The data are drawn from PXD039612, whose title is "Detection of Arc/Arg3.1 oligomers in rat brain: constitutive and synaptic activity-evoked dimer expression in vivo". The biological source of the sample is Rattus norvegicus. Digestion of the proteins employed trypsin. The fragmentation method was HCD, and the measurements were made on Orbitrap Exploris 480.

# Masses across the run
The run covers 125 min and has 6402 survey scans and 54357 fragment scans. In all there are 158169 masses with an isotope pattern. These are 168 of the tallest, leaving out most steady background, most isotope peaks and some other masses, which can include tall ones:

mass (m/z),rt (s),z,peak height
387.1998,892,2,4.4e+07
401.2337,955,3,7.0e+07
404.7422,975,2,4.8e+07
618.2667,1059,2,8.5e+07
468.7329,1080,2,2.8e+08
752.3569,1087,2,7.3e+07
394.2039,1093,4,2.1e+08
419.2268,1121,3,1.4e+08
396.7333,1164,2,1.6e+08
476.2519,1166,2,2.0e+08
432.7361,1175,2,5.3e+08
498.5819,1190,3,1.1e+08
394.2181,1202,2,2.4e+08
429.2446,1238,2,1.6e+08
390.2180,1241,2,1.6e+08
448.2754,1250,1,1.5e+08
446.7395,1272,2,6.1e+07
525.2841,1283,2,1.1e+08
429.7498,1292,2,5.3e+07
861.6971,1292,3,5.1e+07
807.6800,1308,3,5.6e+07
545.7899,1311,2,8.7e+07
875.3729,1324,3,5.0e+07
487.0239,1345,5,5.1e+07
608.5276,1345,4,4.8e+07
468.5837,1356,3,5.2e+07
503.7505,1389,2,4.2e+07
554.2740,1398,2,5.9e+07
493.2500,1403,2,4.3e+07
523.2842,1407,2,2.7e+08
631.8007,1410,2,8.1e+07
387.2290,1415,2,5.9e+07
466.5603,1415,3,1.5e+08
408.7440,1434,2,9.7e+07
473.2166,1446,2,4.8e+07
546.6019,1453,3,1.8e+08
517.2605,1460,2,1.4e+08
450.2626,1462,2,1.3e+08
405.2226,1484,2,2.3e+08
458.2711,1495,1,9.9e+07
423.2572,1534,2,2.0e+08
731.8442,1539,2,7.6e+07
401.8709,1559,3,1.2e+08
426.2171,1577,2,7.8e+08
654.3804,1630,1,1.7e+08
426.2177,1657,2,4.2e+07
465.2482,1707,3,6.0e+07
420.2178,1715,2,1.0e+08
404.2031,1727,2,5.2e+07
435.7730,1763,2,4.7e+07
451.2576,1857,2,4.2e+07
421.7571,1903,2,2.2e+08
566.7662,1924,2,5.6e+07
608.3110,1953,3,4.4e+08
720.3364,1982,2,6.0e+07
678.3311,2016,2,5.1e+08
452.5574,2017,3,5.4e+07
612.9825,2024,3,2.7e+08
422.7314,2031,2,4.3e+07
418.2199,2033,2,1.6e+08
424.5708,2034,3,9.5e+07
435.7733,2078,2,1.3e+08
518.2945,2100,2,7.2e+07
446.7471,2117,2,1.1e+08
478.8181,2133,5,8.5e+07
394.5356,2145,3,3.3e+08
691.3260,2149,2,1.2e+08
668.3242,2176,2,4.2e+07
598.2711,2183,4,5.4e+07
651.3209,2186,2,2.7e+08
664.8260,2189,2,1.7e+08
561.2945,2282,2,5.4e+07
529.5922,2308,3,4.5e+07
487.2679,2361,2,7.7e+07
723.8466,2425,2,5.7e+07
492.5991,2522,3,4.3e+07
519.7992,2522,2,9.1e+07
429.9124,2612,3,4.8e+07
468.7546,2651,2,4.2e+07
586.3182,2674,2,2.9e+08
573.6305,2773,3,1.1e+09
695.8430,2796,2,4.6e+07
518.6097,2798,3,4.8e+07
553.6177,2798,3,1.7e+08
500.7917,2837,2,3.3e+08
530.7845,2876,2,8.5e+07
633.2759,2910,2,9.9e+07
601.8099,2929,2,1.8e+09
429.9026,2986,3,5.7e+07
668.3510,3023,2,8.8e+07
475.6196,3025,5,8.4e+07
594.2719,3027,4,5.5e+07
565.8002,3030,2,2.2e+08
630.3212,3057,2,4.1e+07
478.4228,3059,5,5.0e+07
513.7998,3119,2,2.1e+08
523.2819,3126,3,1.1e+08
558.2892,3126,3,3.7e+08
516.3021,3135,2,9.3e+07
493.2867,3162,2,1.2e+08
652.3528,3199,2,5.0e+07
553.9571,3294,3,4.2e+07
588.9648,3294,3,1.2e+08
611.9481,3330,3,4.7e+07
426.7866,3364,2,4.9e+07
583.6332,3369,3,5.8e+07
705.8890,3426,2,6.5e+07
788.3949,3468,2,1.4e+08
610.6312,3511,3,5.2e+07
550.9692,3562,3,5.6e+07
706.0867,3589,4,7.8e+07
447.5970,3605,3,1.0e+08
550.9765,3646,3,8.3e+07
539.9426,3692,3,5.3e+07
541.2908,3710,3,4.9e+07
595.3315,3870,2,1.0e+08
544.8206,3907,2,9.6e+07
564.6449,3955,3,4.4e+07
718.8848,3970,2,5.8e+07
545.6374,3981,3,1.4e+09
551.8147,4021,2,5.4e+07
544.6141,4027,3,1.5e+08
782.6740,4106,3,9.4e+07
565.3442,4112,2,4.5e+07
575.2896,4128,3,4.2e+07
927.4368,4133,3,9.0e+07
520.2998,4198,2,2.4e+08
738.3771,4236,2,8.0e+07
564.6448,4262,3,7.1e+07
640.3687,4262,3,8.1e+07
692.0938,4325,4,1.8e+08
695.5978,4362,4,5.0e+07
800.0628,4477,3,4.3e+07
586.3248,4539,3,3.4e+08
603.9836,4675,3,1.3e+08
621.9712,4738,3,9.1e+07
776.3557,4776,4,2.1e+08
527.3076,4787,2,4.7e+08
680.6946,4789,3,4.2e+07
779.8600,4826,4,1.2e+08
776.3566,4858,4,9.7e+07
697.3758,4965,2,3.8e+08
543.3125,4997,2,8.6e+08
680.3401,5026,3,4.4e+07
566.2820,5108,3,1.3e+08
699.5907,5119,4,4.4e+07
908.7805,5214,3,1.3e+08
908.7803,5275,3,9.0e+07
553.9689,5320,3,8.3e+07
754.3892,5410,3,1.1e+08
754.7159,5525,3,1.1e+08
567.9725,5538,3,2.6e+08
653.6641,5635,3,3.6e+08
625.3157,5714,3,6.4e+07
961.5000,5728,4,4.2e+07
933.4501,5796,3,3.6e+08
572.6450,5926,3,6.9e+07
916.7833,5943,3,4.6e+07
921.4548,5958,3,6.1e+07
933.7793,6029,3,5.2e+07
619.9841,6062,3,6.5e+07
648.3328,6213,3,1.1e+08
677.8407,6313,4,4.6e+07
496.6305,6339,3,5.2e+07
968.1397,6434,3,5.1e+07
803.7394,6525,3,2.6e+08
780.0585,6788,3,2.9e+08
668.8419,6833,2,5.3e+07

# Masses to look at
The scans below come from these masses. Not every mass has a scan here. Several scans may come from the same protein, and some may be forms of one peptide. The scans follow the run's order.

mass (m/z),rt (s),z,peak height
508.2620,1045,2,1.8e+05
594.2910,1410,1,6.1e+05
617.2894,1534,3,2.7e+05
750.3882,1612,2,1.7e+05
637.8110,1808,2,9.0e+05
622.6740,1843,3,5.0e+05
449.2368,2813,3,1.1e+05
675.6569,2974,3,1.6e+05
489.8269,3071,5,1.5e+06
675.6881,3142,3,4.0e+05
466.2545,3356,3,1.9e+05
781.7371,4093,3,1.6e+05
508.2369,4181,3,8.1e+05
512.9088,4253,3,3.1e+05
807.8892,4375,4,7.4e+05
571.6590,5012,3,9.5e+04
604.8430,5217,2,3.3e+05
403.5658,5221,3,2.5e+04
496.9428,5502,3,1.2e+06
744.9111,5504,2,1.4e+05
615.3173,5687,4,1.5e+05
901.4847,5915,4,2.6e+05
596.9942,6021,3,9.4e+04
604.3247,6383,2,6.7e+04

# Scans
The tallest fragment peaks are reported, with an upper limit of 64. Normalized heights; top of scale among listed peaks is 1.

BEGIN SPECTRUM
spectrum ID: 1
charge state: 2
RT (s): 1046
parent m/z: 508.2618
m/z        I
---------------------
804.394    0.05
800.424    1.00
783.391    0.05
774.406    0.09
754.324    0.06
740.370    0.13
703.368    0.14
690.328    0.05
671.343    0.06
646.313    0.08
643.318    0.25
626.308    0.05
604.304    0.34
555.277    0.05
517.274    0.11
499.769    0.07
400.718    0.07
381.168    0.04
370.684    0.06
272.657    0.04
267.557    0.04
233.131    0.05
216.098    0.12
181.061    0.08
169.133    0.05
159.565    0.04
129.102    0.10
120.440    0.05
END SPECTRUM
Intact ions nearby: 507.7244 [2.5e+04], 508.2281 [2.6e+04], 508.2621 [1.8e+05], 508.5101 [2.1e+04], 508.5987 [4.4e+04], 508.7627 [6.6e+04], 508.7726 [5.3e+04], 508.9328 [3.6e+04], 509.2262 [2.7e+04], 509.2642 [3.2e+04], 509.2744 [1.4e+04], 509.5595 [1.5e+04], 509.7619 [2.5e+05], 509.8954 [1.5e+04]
Proposed peptide: SQPVSVNER
Conf.: 0.99
Next best: none close
Source protein: Propionyl-CoA carboxylase beta chain, mitochondrial (Pccb, P07633)
Marked peaks: y7 = 800.424 | y5 = 604.304 | y6 = 703.368 | b2 = 216.098 | y4 = 517.274 | y7^2 = 400.718 | y7-NH3 = 783.391

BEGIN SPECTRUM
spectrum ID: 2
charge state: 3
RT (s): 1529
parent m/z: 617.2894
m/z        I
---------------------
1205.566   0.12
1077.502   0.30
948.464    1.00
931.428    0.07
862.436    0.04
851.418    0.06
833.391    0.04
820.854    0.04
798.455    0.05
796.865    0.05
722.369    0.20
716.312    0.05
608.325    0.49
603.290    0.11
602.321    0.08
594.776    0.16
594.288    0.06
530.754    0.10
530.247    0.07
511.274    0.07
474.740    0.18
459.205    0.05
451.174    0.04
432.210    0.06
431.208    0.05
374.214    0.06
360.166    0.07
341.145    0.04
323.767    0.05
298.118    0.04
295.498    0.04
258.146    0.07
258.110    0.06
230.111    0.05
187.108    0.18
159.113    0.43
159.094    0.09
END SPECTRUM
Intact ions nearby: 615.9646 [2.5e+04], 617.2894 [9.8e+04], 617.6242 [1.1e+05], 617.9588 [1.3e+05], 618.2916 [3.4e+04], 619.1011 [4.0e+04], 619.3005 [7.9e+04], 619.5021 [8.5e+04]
Proposed peptide: SVASGGWQEPENPHAQR
Conf.: 0.99
Next best: none close
Source protein: Dynactin subunit 4 (Dctn4, Q9QUR2)
Marked peaks: y8 = 948.464 | y5 = 608.325 | a2 = 159.113 | y9 = 1077.502 | y6 = 722.369 | y8^2 = 474.740 | b2 = 187.108 | y10-NH3^2 = 594.776 | y10 = 1205.566 | y10^2 = 603.290 | y9-NH3^2 = 530.754 | immonium W = 159.094 | y8-NH3 = 931.428 | y4 = 511.274 | b3 = 258.146 | y9-H2O^2 = 530.247 | internal QE = 258.110 | y3 = 374.214 | y10-H2O^2 = 594.288 | y7 = 851.418 | y14^2 = 796.865 | internal PEN = 341.145 | y7-H2O = 833.391

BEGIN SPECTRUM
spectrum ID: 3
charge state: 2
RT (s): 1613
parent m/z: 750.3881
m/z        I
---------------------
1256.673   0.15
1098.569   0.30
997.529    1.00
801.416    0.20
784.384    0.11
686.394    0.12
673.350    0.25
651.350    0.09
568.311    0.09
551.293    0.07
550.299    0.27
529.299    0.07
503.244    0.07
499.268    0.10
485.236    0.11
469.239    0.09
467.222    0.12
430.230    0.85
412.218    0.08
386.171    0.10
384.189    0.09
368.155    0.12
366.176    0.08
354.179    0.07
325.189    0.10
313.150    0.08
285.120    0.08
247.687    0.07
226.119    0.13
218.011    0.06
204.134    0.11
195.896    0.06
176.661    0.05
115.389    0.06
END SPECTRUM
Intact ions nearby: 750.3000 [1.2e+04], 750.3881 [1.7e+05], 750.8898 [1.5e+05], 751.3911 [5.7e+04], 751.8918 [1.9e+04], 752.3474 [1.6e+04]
Proposed peptide: GSVSATPVQGSVPEGK
Conf.: 0.99
Next best: none close
Source protein: ArfGAP with FG repeats 2 (Agfg2, A0A8I5ZV55)
Marked peaks: y10 = 997.529 | y4 = 430.230 | y11 = 1098.569 | y7 = 673.350 | y8 = 801.416 | b3-H2O = 226.119 | y2 = 204.134 | b6-H2O = 485.236 | y8-NH3 = 784.384 | y10^2 = 499.268 | internal PVQ = 325.189 | internal PVQGSV = 568.311 | b5-H2O = 384.189 | internal PVQGS = 469.239 | y4-H2O = 412.218 | b4-H2O = 313.150 | y5 = 529.299 | b6 = 503.244

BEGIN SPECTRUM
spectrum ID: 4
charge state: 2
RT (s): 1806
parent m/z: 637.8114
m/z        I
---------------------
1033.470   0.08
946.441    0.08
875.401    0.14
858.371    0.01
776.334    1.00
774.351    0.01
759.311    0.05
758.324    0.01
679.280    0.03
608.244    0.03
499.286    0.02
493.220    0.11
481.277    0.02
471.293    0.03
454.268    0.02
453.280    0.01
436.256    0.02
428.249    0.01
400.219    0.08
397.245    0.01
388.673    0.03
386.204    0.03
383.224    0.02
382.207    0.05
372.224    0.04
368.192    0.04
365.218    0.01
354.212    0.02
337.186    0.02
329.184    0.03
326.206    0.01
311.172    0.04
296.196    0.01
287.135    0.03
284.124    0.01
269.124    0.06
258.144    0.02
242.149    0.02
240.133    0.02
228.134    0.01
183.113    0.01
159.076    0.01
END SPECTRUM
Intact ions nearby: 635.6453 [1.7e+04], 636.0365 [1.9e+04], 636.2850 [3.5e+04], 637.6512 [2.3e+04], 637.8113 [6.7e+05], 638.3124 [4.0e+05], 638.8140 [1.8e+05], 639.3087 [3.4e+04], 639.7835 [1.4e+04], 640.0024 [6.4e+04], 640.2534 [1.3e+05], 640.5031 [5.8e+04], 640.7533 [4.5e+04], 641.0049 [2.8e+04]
Proposed peptide: AGLSAVPADAC[Carbamidomethyl]SR
Conf.: 0.99
Next best: none close
Source protein: a variant or close relative of N-acylneuraminate cytidylyltransferase (Cmas, P69060)
Marked peaks: y7 = 776.334 | y8 = 875.401 | y4 = 493.220 | y10 = 1033.470 | y9 = 946.441 | b5 = 400.219 | b5-H2O = 382.207 | y7-NH3 = 759.311 | b4-H2O = 311.172 | a5 = 372.224 | y7^2 = 388.673 | b4 = 329.184 | y6 = 679.280 | y5 = 608.244 | a6 = 471.293 | b6 = 499.286 | b3 = 242.149 | b6-H2O = 481.277 | internal GLS = 258.144 | internal GLS-H2O = 240.133 | y7-H2O = 758.324 | internal SA = 159.076 | internal PAD = 284.124 | y8-NH3 = 858.371

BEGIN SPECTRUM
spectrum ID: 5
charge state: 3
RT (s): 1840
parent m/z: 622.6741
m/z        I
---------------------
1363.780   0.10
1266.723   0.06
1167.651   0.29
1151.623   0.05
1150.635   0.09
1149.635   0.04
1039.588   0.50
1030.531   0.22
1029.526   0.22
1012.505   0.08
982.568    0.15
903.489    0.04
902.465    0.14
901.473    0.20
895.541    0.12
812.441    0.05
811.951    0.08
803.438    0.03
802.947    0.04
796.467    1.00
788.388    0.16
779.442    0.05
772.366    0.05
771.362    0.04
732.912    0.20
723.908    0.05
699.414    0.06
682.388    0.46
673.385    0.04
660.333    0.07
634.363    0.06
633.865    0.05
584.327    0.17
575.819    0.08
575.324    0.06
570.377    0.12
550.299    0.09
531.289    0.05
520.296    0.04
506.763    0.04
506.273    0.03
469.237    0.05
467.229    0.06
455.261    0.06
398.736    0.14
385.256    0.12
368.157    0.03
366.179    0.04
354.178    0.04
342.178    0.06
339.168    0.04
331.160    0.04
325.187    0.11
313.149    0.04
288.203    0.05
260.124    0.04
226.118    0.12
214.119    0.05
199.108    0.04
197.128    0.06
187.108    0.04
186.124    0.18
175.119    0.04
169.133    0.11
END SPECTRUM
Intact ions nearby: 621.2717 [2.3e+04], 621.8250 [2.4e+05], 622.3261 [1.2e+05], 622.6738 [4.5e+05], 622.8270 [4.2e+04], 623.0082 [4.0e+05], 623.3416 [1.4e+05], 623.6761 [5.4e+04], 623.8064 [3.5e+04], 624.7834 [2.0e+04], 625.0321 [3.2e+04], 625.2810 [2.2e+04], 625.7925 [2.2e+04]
Compared with scan 3, this peptide measures about 366.24 Da heavier. Moved by the same mass: that scan's y2 to 570.377 (y5 here), y4 to 796.467 (y7 here), y5 to 895.541 (y8 here), y7 to 1039.588 (y10 here), y8 to 1167.651 (y11 here).
Proposed peptide: GSVSATPVQGSVPEGKPIR
Conf.: 0.99
Next best: none close
Source protein: ArfGAP with FG repeats 2 (Agfg2, A0A8I5ZV55)
Marked peaks: y7 = 796.467 | y10 = 1039.588 | y13^2 = 682.388 | y11 = 1167.651 | y14^2 = 732.912 | internal GK = 186.124 | y11^2 = 584.327 | y9 = 982.568 | y7^2 = 398.736 | y3 = 385.256 | y8 = 895.541 | b3-H2O = 226.118 | y5 = 570.377 | internal PV-CO = 169.133 | internal PVQ = 325.187 | y13 = 1363.780 | y11-NH3 = 1150.635 | y11-NH3^2 = 575.819 | y16^2 = 811.951 | y11-H2O^2 = 575.324 | internal PV = 197.128 | y6 = 699.414 | y12 = 1266.723 | y12^2 13C = 634.363 | y12^2 = 633.865 | y14-H2O^2 = 723.908 | internal PVQGS = 469.237 | y7-NH3 = 779.442 | y2 = 288.203 | y13-H2O^2 = 673.385 | y11-H2O = 1149.635 | b4-H2O = 313.149 | internal SV = 187.108 | internal TP = 199.108 | y16-H2O^2 = 802.947 | y1 = 175.119 | internal SAT = 260.124 | b4 = 331.160 | y10^2 = 520.296 | y16-NH3^2 = 803.438

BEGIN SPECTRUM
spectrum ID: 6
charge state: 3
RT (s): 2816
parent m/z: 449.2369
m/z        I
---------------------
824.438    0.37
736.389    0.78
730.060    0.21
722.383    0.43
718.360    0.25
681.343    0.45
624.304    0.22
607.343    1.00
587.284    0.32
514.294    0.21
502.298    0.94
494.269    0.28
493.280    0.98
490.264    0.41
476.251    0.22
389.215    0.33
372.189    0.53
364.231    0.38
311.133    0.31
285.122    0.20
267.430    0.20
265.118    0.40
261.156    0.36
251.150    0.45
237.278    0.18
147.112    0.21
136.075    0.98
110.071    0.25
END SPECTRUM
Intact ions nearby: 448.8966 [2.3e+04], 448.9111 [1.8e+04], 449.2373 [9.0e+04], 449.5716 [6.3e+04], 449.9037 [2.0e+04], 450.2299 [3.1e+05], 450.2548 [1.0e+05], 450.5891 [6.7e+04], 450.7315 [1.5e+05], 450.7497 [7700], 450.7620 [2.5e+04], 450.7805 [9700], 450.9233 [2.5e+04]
Proposed peptide: HLIEMGYLQGGK
Conf.: 0.99
Next best: none close
Source protein: N-acylneuraminate cytidylyltransferase (Cmas, P69060)
Marked peaks: b4 = 493.280 | immonium Y = 136.075 | y5 = 502.298 | y4-NH3 = 372.189 | b2 = 251.150 | b6 = 681.343 | y7 = 722.383 | b3 = 364.231 | y3 = 261.156 | y4 = 389.215 | immonium H = 110.071 | y1 = 147.112

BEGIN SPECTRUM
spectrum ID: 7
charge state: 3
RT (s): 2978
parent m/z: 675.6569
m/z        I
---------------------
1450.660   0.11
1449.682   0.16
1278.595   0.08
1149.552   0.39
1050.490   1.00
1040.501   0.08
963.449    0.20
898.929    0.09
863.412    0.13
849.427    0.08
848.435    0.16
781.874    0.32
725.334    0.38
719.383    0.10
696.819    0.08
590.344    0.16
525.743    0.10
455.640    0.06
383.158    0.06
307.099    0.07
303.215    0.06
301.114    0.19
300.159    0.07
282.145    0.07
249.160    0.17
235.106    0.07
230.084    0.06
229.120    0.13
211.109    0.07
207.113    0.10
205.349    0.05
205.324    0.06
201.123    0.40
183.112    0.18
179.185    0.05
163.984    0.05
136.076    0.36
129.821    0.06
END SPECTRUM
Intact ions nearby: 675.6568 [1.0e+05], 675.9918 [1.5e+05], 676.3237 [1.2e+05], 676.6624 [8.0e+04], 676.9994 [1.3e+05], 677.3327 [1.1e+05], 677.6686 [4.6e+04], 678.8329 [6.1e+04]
Proposed peptide: EVAYLGNEVSDEEC[Propionamide]LKR
Conf.: 0.75
Next best: none close
Source protein: N-acylneuraminate cytidylyltransferase (Cmas, P69060), if the peptide is right
Marked peaks: y8 = 1050.490 | a2 = 201.123 | y9 = 1149.552 | y12^2 = 725.334 | immonium Y = 136.076 | y13^2 = 781.874 | y7 = 963.449 | internal GNE = 301.114 | y6 = 848.435 | y4 = 590.344 | y12 = 1449.682 | y14^2 = 863.412 | b2 = 229.120 | internal AY-CO = 207.113 | y8^2 = 525.743 | y5 = 719.383 | y15^2 = 898.929 | y10 = 1278.595 | y11^2 = 696.819 | internal AY = 235.106 | b3-H2O = 282.145 | b2-H2O = 211.109 | b3 = 300.159 | y2 = 303.215

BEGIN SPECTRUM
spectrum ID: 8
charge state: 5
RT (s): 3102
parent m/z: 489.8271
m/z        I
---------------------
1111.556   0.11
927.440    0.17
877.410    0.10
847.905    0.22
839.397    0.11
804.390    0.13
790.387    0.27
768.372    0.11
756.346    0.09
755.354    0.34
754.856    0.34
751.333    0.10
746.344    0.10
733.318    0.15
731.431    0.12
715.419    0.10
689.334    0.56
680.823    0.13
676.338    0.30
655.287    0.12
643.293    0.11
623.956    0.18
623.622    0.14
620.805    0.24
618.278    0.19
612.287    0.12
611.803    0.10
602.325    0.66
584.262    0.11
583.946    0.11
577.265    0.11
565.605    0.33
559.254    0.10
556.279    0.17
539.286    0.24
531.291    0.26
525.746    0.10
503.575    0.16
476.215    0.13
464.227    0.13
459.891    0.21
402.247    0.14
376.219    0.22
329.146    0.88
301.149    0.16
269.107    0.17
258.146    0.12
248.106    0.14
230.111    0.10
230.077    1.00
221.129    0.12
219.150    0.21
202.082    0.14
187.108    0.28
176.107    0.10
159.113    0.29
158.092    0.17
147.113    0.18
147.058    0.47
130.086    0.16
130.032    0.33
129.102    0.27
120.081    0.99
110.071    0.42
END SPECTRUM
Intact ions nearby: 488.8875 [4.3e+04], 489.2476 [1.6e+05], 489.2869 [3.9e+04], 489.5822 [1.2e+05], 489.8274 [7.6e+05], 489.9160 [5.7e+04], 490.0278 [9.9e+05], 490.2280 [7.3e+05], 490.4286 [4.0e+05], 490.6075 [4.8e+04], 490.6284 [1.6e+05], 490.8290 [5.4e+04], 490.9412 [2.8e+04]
Proposed peptide: no peptide assigned

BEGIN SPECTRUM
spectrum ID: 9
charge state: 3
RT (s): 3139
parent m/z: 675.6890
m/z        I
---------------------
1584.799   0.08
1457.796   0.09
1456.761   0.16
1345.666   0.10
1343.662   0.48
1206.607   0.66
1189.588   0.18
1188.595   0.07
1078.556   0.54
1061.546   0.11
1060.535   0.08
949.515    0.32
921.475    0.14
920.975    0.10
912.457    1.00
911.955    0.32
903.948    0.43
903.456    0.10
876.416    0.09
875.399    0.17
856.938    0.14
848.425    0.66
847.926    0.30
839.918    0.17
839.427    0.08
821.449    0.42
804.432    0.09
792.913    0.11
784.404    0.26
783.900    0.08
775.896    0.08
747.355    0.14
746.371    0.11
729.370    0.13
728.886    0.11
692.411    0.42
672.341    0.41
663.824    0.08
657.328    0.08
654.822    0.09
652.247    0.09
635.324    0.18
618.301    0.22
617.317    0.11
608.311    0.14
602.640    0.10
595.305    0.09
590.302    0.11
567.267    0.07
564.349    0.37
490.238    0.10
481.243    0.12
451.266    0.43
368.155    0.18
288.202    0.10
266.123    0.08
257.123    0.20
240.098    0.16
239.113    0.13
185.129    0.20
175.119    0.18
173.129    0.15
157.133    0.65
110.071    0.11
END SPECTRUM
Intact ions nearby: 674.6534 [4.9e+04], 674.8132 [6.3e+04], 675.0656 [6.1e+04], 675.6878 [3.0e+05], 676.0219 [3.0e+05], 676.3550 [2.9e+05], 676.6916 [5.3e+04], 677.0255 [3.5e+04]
Proposed peptide: ALQQQLHQEQEQLYLR
Conf.: 0.99
Next best: none close
Source protein: CDP-diacylglycerol--glycerol-3-phosphate 3-phosphatidyltransferase (Pgs1, A6HL41)
Marked peaks: y14-NH3^2 = 912.457 | y9 = 1206.607 | y13-NH3^2 = 848.425 | a2 = 157.133 | y8 = 1078.556 | y10 = 1343.662 | y3 = 451.266 | y6 = 821.449 | y5 = 692.411 | y10^2 = 672.341 | y4 = 564.349 | y7 = 949.515 | y14-H2O^2 = 911.955 | y13-H2O^2 = 847.926 | y12-NH3^2 = 784.404 | b2 = 185.129 | internal QQ = 257.123 | y9-NH3 = 1189.588 | y1 = 175.119 | y11 = 1456.761 | y13^2 = 856.938 | y14^2 13C = 921.475 | immonium H = 110.071 | y12^2 = 792.913 | y8-NH3 = 1061.546 | y11^2 = 728.886 | y14^2 = 920.975 | y2 = 288.202 | y9-NH3^2 = 595.305 | y6-NH3 = 804.432 | y8-H2O = 1060.535 | y12 = 1584.799 | y12-H2O^2 = 783.900 | internal HQ = 266.123 | y10-NH3^2 = 663.824 | y9-H2O = 1188.595

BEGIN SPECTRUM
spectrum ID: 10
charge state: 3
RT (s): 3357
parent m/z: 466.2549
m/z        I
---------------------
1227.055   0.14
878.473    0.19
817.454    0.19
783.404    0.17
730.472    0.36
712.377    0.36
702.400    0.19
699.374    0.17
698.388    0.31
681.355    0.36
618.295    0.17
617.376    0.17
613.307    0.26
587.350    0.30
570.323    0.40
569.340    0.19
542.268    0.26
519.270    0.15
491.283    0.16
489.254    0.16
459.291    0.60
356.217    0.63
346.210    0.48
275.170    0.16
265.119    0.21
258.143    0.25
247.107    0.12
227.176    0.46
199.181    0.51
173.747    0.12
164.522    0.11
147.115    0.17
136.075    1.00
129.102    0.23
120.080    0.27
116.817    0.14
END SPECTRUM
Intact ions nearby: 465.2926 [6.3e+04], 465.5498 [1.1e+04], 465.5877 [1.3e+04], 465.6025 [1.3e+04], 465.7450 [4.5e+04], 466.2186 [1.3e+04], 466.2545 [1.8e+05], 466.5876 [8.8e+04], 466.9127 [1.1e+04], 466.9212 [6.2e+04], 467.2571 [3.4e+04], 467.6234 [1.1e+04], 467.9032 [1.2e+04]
Proposed peptide: LIEYYQQLAQK
Conf.: 0.99
Next best: none close
Source protein: Dynactin subunit 4 (Dctn4, Q9QUR2)
Marked peaks: immonium Y = 136.075 | b3 = 356.217 | y4 = 459.291 | a2 = 199.181 | y3 = 346.210 | b2 = 227.176 | y5-NH3 = 570.323 | y6-NH3 = 698.388 | y5 = 587.350 | y2-NH3 = 258.143 | y1-H2O = 129.102 | y7 = 878.473 | y1 = 147.115 | y2 = 275.170

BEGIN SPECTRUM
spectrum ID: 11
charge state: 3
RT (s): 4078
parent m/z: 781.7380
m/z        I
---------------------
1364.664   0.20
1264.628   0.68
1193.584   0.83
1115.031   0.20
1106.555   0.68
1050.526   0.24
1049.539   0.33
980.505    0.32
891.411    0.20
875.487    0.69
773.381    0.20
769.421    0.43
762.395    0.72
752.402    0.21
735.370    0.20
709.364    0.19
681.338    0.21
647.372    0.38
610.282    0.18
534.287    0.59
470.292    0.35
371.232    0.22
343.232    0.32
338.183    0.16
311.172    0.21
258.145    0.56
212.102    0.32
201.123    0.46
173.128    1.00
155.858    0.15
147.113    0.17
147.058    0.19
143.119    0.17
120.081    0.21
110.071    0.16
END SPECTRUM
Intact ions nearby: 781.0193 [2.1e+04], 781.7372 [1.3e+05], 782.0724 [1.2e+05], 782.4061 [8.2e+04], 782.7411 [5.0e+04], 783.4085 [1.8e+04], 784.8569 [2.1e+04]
Proposed peptide: TVGIVGNQPNVASGC[Propionamide]LDINSSVK
Conf.: 0.90
Next best: none close
Source protein: Propionyl-CoA carboxylase beta chain, mitochondrial (Pccb, P07633)
Marked peaks: a2 = 173.128 | y11 = 1193.584 | y7 = 762.395 | y8 = 875.487 | y12 = 1264.628 | y10 = 1106.555 | y5 = 534.287 | b3 = 258.145 | b2 = 201.123 | b8 = 769.421 | y6 = 647.372 | b5 = 470.292 | y9 = 1049.539 | internal PN = 212.102 | a4 = 343.232 | b10 = 980.505 | b4 = 371.232 | internal PNV = 311.172 | b8-NH3 = 752.402 | y1 = 147.113

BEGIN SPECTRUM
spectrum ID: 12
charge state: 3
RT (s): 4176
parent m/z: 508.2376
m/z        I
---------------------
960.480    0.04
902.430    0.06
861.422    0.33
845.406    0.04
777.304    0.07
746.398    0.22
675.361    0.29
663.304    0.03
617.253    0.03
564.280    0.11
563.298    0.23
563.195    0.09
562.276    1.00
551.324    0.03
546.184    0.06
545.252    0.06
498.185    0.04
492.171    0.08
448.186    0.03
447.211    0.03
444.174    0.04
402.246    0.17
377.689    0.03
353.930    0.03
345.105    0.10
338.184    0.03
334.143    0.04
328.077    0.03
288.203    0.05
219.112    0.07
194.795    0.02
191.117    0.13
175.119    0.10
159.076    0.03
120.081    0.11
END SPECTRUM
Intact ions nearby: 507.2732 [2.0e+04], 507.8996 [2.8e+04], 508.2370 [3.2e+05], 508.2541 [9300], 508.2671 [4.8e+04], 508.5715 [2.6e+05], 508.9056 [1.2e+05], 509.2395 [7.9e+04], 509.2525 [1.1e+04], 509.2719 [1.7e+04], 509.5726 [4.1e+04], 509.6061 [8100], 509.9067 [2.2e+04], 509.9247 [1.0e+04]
Proposed peptide: AFDNDVDALC[Carbamidomethyl]NLR
Conf.: 0.99
Next best: none close
Source protein: Propionyl-CoA carboxylase beta chain, mitochondrial (Pccb, P07633)
Marked peaks: y4 = 562.276 | y7 = 861.422 | y5 = 675.361 | y6 = 746.398 | y3 = 402.246 | a2 = 191.117 | immonium F = 120.081 | internal DND = 345.105 | y1 = 175.119 | internal FDND = 492.171 | b7 = 777.304 | b2 = 219.112 | y4-NH3 = 545.252 | b5-NH3 = 546.184 | y2 = 288.203 | internal DNDV = 444.174 | b3 = 334.143 | b4 = 448.186 | y5^2 = 338.184

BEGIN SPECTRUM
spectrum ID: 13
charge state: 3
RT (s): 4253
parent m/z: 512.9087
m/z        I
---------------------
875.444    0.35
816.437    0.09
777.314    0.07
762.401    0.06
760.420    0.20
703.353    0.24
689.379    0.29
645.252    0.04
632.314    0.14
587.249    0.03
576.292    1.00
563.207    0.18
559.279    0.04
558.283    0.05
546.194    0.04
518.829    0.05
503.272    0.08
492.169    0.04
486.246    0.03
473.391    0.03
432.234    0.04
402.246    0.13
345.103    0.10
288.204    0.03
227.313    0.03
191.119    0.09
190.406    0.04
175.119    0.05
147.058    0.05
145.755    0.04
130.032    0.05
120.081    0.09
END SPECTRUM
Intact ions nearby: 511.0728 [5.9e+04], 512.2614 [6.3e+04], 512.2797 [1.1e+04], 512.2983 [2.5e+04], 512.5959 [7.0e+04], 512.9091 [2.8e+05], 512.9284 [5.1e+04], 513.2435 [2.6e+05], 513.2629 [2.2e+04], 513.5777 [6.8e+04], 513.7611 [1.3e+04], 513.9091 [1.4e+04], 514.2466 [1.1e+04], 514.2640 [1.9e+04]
Compared with scan 12, this peptide measures about 14.01 Da heavier. Recurring here: scan 12's b7, y1, y2 and y3. Shifted by that mass: scan 12's y4 to 576.292, y5 to 689.379, y6 to 760.420, y7 to 875.444.
Proposed peptide: AFDNDVDALC[Propionamide]NLR
Conf.: 0.90
Next best: none close
Source protein: Propionyl-CoA carboxylase beta chain, mitochondrial (Pccb, P07633)
Marked peaks: y4 = 576.292 | y7 = 875.444 | y5 = 689.379 | y6 = 760.420 | b5 = 563.207 | y3 = 402.246 | internal DND = 345.103 | immonium F = 120.081 | a2 = 191.119 | b7 = 777.314 | y1 = 175.119 | y4-H2O = 558.283 | b6-NH3 = 645.252 | y2 = 288.204

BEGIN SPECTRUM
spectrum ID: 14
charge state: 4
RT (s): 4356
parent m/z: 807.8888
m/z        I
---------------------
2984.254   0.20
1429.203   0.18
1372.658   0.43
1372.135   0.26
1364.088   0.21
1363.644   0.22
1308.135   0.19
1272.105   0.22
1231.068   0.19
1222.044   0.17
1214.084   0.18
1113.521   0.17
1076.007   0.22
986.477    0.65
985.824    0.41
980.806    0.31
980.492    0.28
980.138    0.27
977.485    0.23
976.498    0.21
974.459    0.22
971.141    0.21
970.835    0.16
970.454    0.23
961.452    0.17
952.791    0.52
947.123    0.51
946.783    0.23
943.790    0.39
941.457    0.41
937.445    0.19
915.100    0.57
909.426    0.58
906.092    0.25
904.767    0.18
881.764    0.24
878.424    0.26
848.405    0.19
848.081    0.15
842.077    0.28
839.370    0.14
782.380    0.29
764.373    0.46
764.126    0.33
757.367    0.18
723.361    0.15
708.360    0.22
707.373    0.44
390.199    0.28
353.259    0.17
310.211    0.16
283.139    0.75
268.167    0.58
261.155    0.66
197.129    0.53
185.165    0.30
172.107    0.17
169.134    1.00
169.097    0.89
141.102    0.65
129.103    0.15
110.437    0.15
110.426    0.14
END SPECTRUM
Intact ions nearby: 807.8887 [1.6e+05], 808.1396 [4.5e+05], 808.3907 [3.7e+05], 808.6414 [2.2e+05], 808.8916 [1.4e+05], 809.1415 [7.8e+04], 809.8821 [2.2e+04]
Proposed peptide: none found

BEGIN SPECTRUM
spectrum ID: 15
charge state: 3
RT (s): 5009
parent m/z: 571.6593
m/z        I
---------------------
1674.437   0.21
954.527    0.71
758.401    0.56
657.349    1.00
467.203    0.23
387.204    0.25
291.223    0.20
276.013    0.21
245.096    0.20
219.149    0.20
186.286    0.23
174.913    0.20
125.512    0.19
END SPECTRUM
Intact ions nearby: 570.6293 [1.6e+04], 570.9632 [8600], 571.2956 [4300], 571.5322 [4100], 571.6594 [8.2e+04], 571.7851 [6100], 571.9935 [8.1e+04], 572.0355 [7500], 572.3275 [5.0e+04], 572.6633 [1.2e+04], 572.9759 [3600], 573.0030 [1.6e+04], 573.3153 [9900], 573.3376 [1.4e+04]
Proposed peptide: VFGTLLQPVTPNLADK
Conf.: 0.60
Next best: none close
Source protein: Methionine--tRNA ligase, mitochondrial (Mars2, D4A9V7), if the peptide is right
Marked peaks: y6 = 657.349 | y9 = 954.527 | y7 = 758.401 | b4-H2O = 387.204 | a2 = 219.149

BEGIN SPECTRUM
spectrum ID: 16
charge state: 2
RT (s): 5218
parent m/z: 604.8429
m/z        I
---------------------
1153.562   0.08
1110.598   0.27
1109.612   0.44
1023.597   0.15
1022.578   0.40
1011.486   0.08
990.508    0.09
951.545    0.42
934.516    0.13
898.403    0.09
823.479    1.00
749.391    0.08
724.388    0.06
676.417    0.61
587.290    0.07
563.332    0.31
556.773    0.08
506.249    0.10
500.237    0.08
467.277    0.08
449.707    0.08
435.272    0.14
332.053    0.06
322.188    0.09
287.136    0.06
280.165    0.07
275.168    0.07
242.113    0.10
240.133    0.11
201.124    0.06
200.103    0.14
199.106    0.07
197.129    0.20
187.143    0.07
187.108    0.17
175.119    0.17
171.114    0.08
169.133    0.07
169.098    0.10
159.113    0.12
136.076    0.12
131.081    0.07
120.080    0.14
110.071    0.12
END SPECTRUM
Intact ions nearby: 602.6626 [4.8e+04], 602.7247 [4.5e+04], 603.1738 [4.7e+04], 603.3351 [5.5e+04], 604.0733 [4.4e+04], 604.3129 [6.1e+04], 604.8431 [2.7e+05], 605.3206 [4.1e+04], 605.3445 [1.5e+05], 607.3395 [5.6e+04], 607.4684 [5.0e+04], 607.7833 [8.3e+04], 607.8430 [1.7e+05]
Proposed peptide: VSAQFLQLFR
Conf.: 0.99
Next best: none close
Source protein: Methionine--tRNA ligase, mitochondrial (Mars2, D4A9V7)
Marked peaks: y6 = 823.479 | y5 = 676.417 | y9 = 1109.612 | y7 = 951.545 | y8 = 1022.578 | y4 = 563.332 | y1 = 175.119 | b2 = 187.108 | internal AQ = 200.103 | immonium F = 120.080 | y3 = 435.272 | y7-NH3 = 934.516 | a2 = 159.113 | b3-H2O = 240.133 | b2-H2O = 169.098 | y2 = 322.188 | internal SAQ = 287.136

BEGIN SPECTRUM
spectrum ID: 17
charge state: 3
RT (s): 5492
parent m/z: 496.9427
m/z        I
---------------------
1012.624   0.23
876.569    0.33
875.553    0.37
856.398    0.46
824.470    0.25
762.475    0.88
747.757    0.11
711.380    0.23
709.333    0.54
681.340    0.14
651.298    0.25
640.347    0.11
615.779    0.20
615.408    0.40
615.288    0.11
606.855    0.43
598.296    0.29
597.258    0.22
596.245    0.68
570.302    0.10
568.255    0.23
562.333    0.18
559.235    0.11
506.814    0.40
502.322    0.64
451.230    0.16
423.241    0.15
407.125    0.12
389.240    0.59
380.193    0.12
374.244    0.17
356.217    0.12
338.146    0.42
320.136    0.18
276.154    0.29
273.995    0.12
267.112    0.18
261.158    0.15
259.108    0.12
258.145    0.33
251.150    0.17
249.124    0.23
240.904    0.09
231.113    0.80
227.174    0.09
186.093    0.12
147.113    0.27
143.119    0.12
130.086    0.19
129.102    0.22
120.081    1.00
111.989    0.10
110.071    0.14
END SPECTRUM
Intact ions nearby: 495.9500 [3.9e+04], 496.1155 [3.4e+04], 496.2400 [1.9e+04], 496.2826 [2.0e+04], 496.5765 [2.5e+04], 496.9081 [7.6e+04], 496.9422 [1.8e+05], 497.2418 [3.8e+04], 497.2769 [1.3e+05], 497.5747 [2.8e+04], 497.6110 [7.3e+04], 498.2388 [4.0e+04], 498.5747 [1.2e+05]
Proposed peptide: EFAEHIFLLLEK
Conf.: 0.99
Next best: none close
Source protein: N-acylneuraminate cytidylyltransferase (Cmas, P69060)
Marked peaks: immonium F = 120.081 | y6 = 762.475 | b5-H2O = 596.245 | y4 = 502.322 | y3 = 389.240 | b6-H2O = 709.333 | b7-H2O = 856.398 | y10^2 = 606.855 | internal AEH = 338.146 | y8^2 = 506.814 | y5 = 615.408 | y7 = 875.553 | y2-H2O = 258.145 | y2 = 276.154 | y1 = 147.113 | y8 = 1012.624 | a2 = 249.124 | y1-H2O = 129.102 | y1-NH3 = 130.086 | y9-H2O^2 = 562.333 | internal AEH-H2O = 320.136 | internal IFL = 374.244 | internal HI = 251.150 | internal AEHI = 451.230 | internal IF = 261.158 | immonium H = 110.071 | internal EHI = 380.193 | b2-H2O = 259.108 | internal LLE = 356.217 | internal LL = 227.174

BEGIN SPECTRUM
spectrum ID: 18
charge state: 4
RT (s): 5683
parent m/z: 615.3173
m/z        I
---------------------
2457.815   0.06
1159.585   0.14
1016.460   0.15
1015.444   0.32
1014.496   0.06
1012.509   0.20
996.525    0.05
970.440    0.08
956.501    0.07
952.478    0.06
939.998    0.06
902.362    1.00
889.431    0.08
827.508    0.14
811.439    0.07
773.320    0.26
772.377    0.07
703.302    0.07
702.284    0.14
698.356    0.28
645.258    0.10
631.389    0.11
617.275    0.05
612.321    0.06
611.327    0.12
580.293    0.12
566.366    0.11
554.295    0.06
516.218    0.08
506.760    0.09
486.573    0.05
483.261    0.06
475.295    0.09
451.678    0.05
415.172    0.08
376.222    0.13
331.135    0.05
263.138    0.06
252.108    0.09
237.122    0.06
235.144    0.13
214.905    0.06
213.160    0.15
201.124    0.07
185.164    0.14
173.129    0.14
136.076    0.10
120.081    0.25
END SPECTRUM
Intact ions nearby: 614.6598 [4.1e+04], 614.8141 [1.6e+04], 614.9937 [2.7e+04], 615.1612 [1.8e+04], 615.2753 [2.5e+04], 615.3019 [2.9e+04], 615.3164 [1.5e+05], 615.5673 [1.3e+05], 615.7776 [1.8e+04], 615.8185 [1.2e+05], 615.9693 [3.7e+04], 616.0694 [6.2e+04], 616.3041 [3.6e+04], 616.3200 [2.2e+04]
Proposed peptide: LVYVFSQDFTVFGGSLSGAHAQK
Conf.: 0.99
Next best: none close
Source protein: Propionyl-CoA carboxylase beta chain, mitochondrial (Pccb, P07633)
Marked peaks: y7 = 698.356 | immonium F = 120.081 | y11 = 1012.509 | b2 = 213.160 | y12 = 1159.585 | a2 = 185.164 | b3 = 376.222 | y6 = 611.327 | y12^2 = 580.293 | immonium Y = 136.076 | y11^2 = 506.760 | b4 = 475.295 | y8 = 811.439 | b8 = 952.478 | y4 = 483.261 | y5 = 554.295

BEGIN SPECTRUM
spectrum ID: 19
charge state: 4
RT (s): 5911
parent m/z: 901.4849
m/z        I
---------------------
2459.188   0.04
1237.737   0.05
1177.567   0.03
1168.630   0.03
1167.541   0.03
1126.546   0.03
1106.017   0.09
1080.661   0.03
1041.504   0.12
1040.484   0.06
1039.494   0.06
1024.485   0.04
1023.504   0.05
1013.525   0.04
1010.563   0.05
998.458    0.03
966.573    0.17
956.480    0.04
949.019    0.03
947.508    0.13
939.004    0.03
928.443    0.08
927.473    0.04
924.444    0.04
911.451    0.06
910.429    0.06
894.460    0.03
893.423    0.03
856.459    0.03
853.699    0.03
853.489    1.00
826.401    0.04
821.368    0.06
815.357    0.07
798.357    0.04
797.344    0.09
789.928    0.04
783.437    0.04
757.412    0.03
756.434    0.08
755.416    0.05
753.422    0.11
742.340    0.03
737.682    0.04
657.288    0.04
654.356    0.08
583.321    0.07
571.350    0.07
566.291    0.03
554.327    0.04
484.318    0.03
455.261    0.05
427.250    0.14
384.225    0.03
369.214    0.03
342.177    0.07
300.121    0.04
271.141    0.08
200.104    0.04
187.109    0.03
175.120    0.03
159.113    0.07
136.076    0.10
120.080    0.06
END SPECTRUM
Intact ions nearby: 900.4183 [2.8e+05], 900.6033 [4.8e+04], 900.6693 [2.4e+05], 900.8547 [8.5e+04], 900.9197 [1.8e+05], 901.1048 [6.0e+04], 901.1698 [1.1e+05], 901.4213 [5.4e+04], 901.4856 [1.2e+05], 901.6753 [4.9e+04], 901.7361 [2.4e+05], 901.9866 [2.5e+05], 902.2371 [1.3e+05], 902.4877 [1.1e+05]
Proposed peptide: AQAALQAVSAVQSGNLSLPGATSNEGTLLPGQSPVLR
Conf.: 0.90
Next best: none close
Source protein: Polypyrimidine tract-binding protein 3 (Ptbp3, Q9Z118)
Marked peaks: y8 = 853.489 | y9 = 966.573 | y8^2 = 427.250 | y19^2 = 947.508 | b8 = 753.422 | b7 = 654.356 | b3 = 271.141 | y7 = 756.434 | b6 = 583.321 | b4 = 342.177 | internal VS-CO = 159.113 | y5 = 571.350 | y12 = 1237.737 | b5 = 455.261 | b11 = 1010.563 | b2 = 200.104 | y5-NH3 = 554.327 | b6-NH3 = 566.291 | y4 = 484.318 | y19-NH3^2 = 939.004 | y1 = 175.120 | b10-NH3 = 894.460 | internal VS = 187.109 | internal QAAL = 384.225

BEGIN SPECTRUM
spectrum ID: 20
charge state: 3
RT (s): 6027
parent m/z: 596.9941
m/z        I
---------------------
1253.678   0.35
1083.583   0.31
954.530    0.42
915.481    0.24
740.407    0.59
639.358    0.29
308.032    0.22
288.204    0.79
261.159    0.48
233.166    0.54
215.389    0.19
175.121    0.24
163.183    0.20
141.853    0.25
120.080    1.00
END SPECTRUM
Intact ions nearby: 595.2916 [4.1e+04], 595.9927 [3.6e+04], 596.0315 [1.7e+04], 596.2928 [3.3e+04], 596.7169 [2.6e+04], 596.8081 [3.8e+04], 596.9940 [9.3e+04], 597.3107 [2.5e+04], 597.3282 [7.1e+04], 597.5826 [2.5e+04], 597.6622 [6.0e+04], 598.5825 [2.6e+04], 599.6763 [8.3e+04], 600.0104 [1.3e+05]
Proposed peptide: FLFQGLETLTHVDLR
Conf.: 0.99
Next best: none close
Source protein: Leucine-rich repeat LGI family, member 4 (Lgi4, F7FDT1)
Marked peaks: immonium F = 120.080 | y2 = 288.204 | y6 = 740.407 | a2 = 233.166 | b2 = 261.159 | y8 = 954.530 | y11 = 1253.678 | y9 = 1083.583 | y5 = 639.358 | y1 = 175.121

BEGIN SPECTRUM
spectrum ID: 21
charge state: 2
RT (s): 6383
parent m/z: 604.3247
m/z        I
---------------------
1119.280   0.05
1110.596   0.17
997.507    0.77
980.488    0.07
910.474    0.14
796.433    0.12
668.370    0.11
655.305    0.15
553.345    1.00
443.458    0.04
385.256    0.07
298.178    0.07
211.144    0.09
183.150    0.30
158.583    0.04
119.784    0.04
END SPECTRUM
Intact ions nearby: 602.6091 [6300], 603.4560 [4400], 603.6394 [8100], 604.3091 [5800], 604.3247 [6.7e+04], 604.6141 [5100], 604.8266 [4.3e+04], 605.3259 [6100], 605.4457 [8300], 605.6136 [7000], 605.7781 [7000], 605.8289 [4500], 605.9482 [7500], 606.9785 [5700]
Proposed peptide: PLSNQDPAPIR
Conf.: 0.99
Next best: none close
Source protein: a variant or close relative of Propionyl-CoA carboxylase beta chain, mitochondrial (Pccb, P07633)
Marked peaks: y5 = 553.345 | y9 = 997.507 | a2 = 183.150 | y10 = 1110.596 | b6 = 655.305 | y8 = 910.474 | y7 = 796.433 | y6 = 668.370 | b2 = 211.144 | y9-NH3 = 980.488 | b3 = 298.178 | y3 = 385.256

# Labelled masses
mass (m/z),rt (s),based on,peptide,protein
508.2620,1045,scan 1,SQPVSVNER,Pccb
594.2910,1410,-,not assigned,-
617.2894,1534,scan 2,SVASGGWQEPENPHAQR,Dctn4
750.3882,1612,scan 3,GSVSATPVQGSVPEGK,Agfg2
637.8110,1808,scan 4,AGLSAVPADAC[Carbamidomethyl]SR,a variant or close relative of Cmas
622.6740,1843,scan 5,GSVSATPVQGSVPEGKPIR,Agfg2
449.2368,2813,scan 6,HLIEMGYLQGGK,Cmas
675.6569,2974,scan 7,EVAYLGNEVSDEEC[Propionamide]LKR (uncertain),"Cmas, if the peptide is right"
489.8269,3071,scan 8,not assigned,-
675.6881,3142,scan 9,ALQQQLHQEQEQLYLR,Pgs1
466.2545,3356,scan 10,LIEYYQQLAQK,Dctn4
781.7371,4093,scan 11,TVGIVGNQPNVASGC[Propionamide]LDINSSVK,Pccb
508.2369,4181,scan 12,AFDNDVDALC[Carbamidomethyl]NLR,Pccb
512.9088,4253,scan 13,AFDNDVDALC[Propionamide]NLR,Pccb
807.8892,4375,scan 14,not assigned,-
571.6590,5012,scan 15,VFGTLLQPVTPNLADK (uncertain),"Mars2, if the peptide is right"
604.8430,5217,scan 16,VSAQFLQLFR,Mars2
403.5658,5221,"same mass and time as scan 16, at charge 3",VSAQFLQLFR,Mars2
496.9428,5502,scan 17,EFAEHIFLLLEK,Cmas
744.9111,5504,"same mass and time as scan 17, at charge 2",EFAEHIFLLLEK,Cmas
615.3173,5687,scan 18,LVYVFSQDFTVFGGSLSGAHAQK,Pccb
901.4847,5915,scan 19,AQAALQAVSAVQSGNLSLPGATSNEGTLLPGQSPVLR,Ptbp3
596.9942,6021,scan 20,FLFQGLETLTHVDLR,Lgi4
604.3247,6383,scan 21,PLSNQDPAPIR,a variant or close relative of Pccb

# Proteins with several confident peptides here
- Scans 1, 11, 12, 13, 18 and 21: 5 peptides of Propionyl-CoA carboxylase beta chain, mitochondrial (Pccb, P07633) or of its close relatives.
- Scans 2 and 10: 2 peptides of Dynactin subunit 4 (Dctn4, Q9QUR2). These scans cover residues 127-143 and 147-157 of its 467 residues.
- Scans 3 and 5: 2 peptides of ArfGAP with FG repeats 2 (Agfg2, A0A8I5ZV55). These scans cover residues 159-177 of its 485 residues.
- Scans 4, 6 and 17: 3 peptides of N-acylneuraminate cytidylyltransferase (Cmas, P69060) or of its close relatives. Scan 7 may belong here too.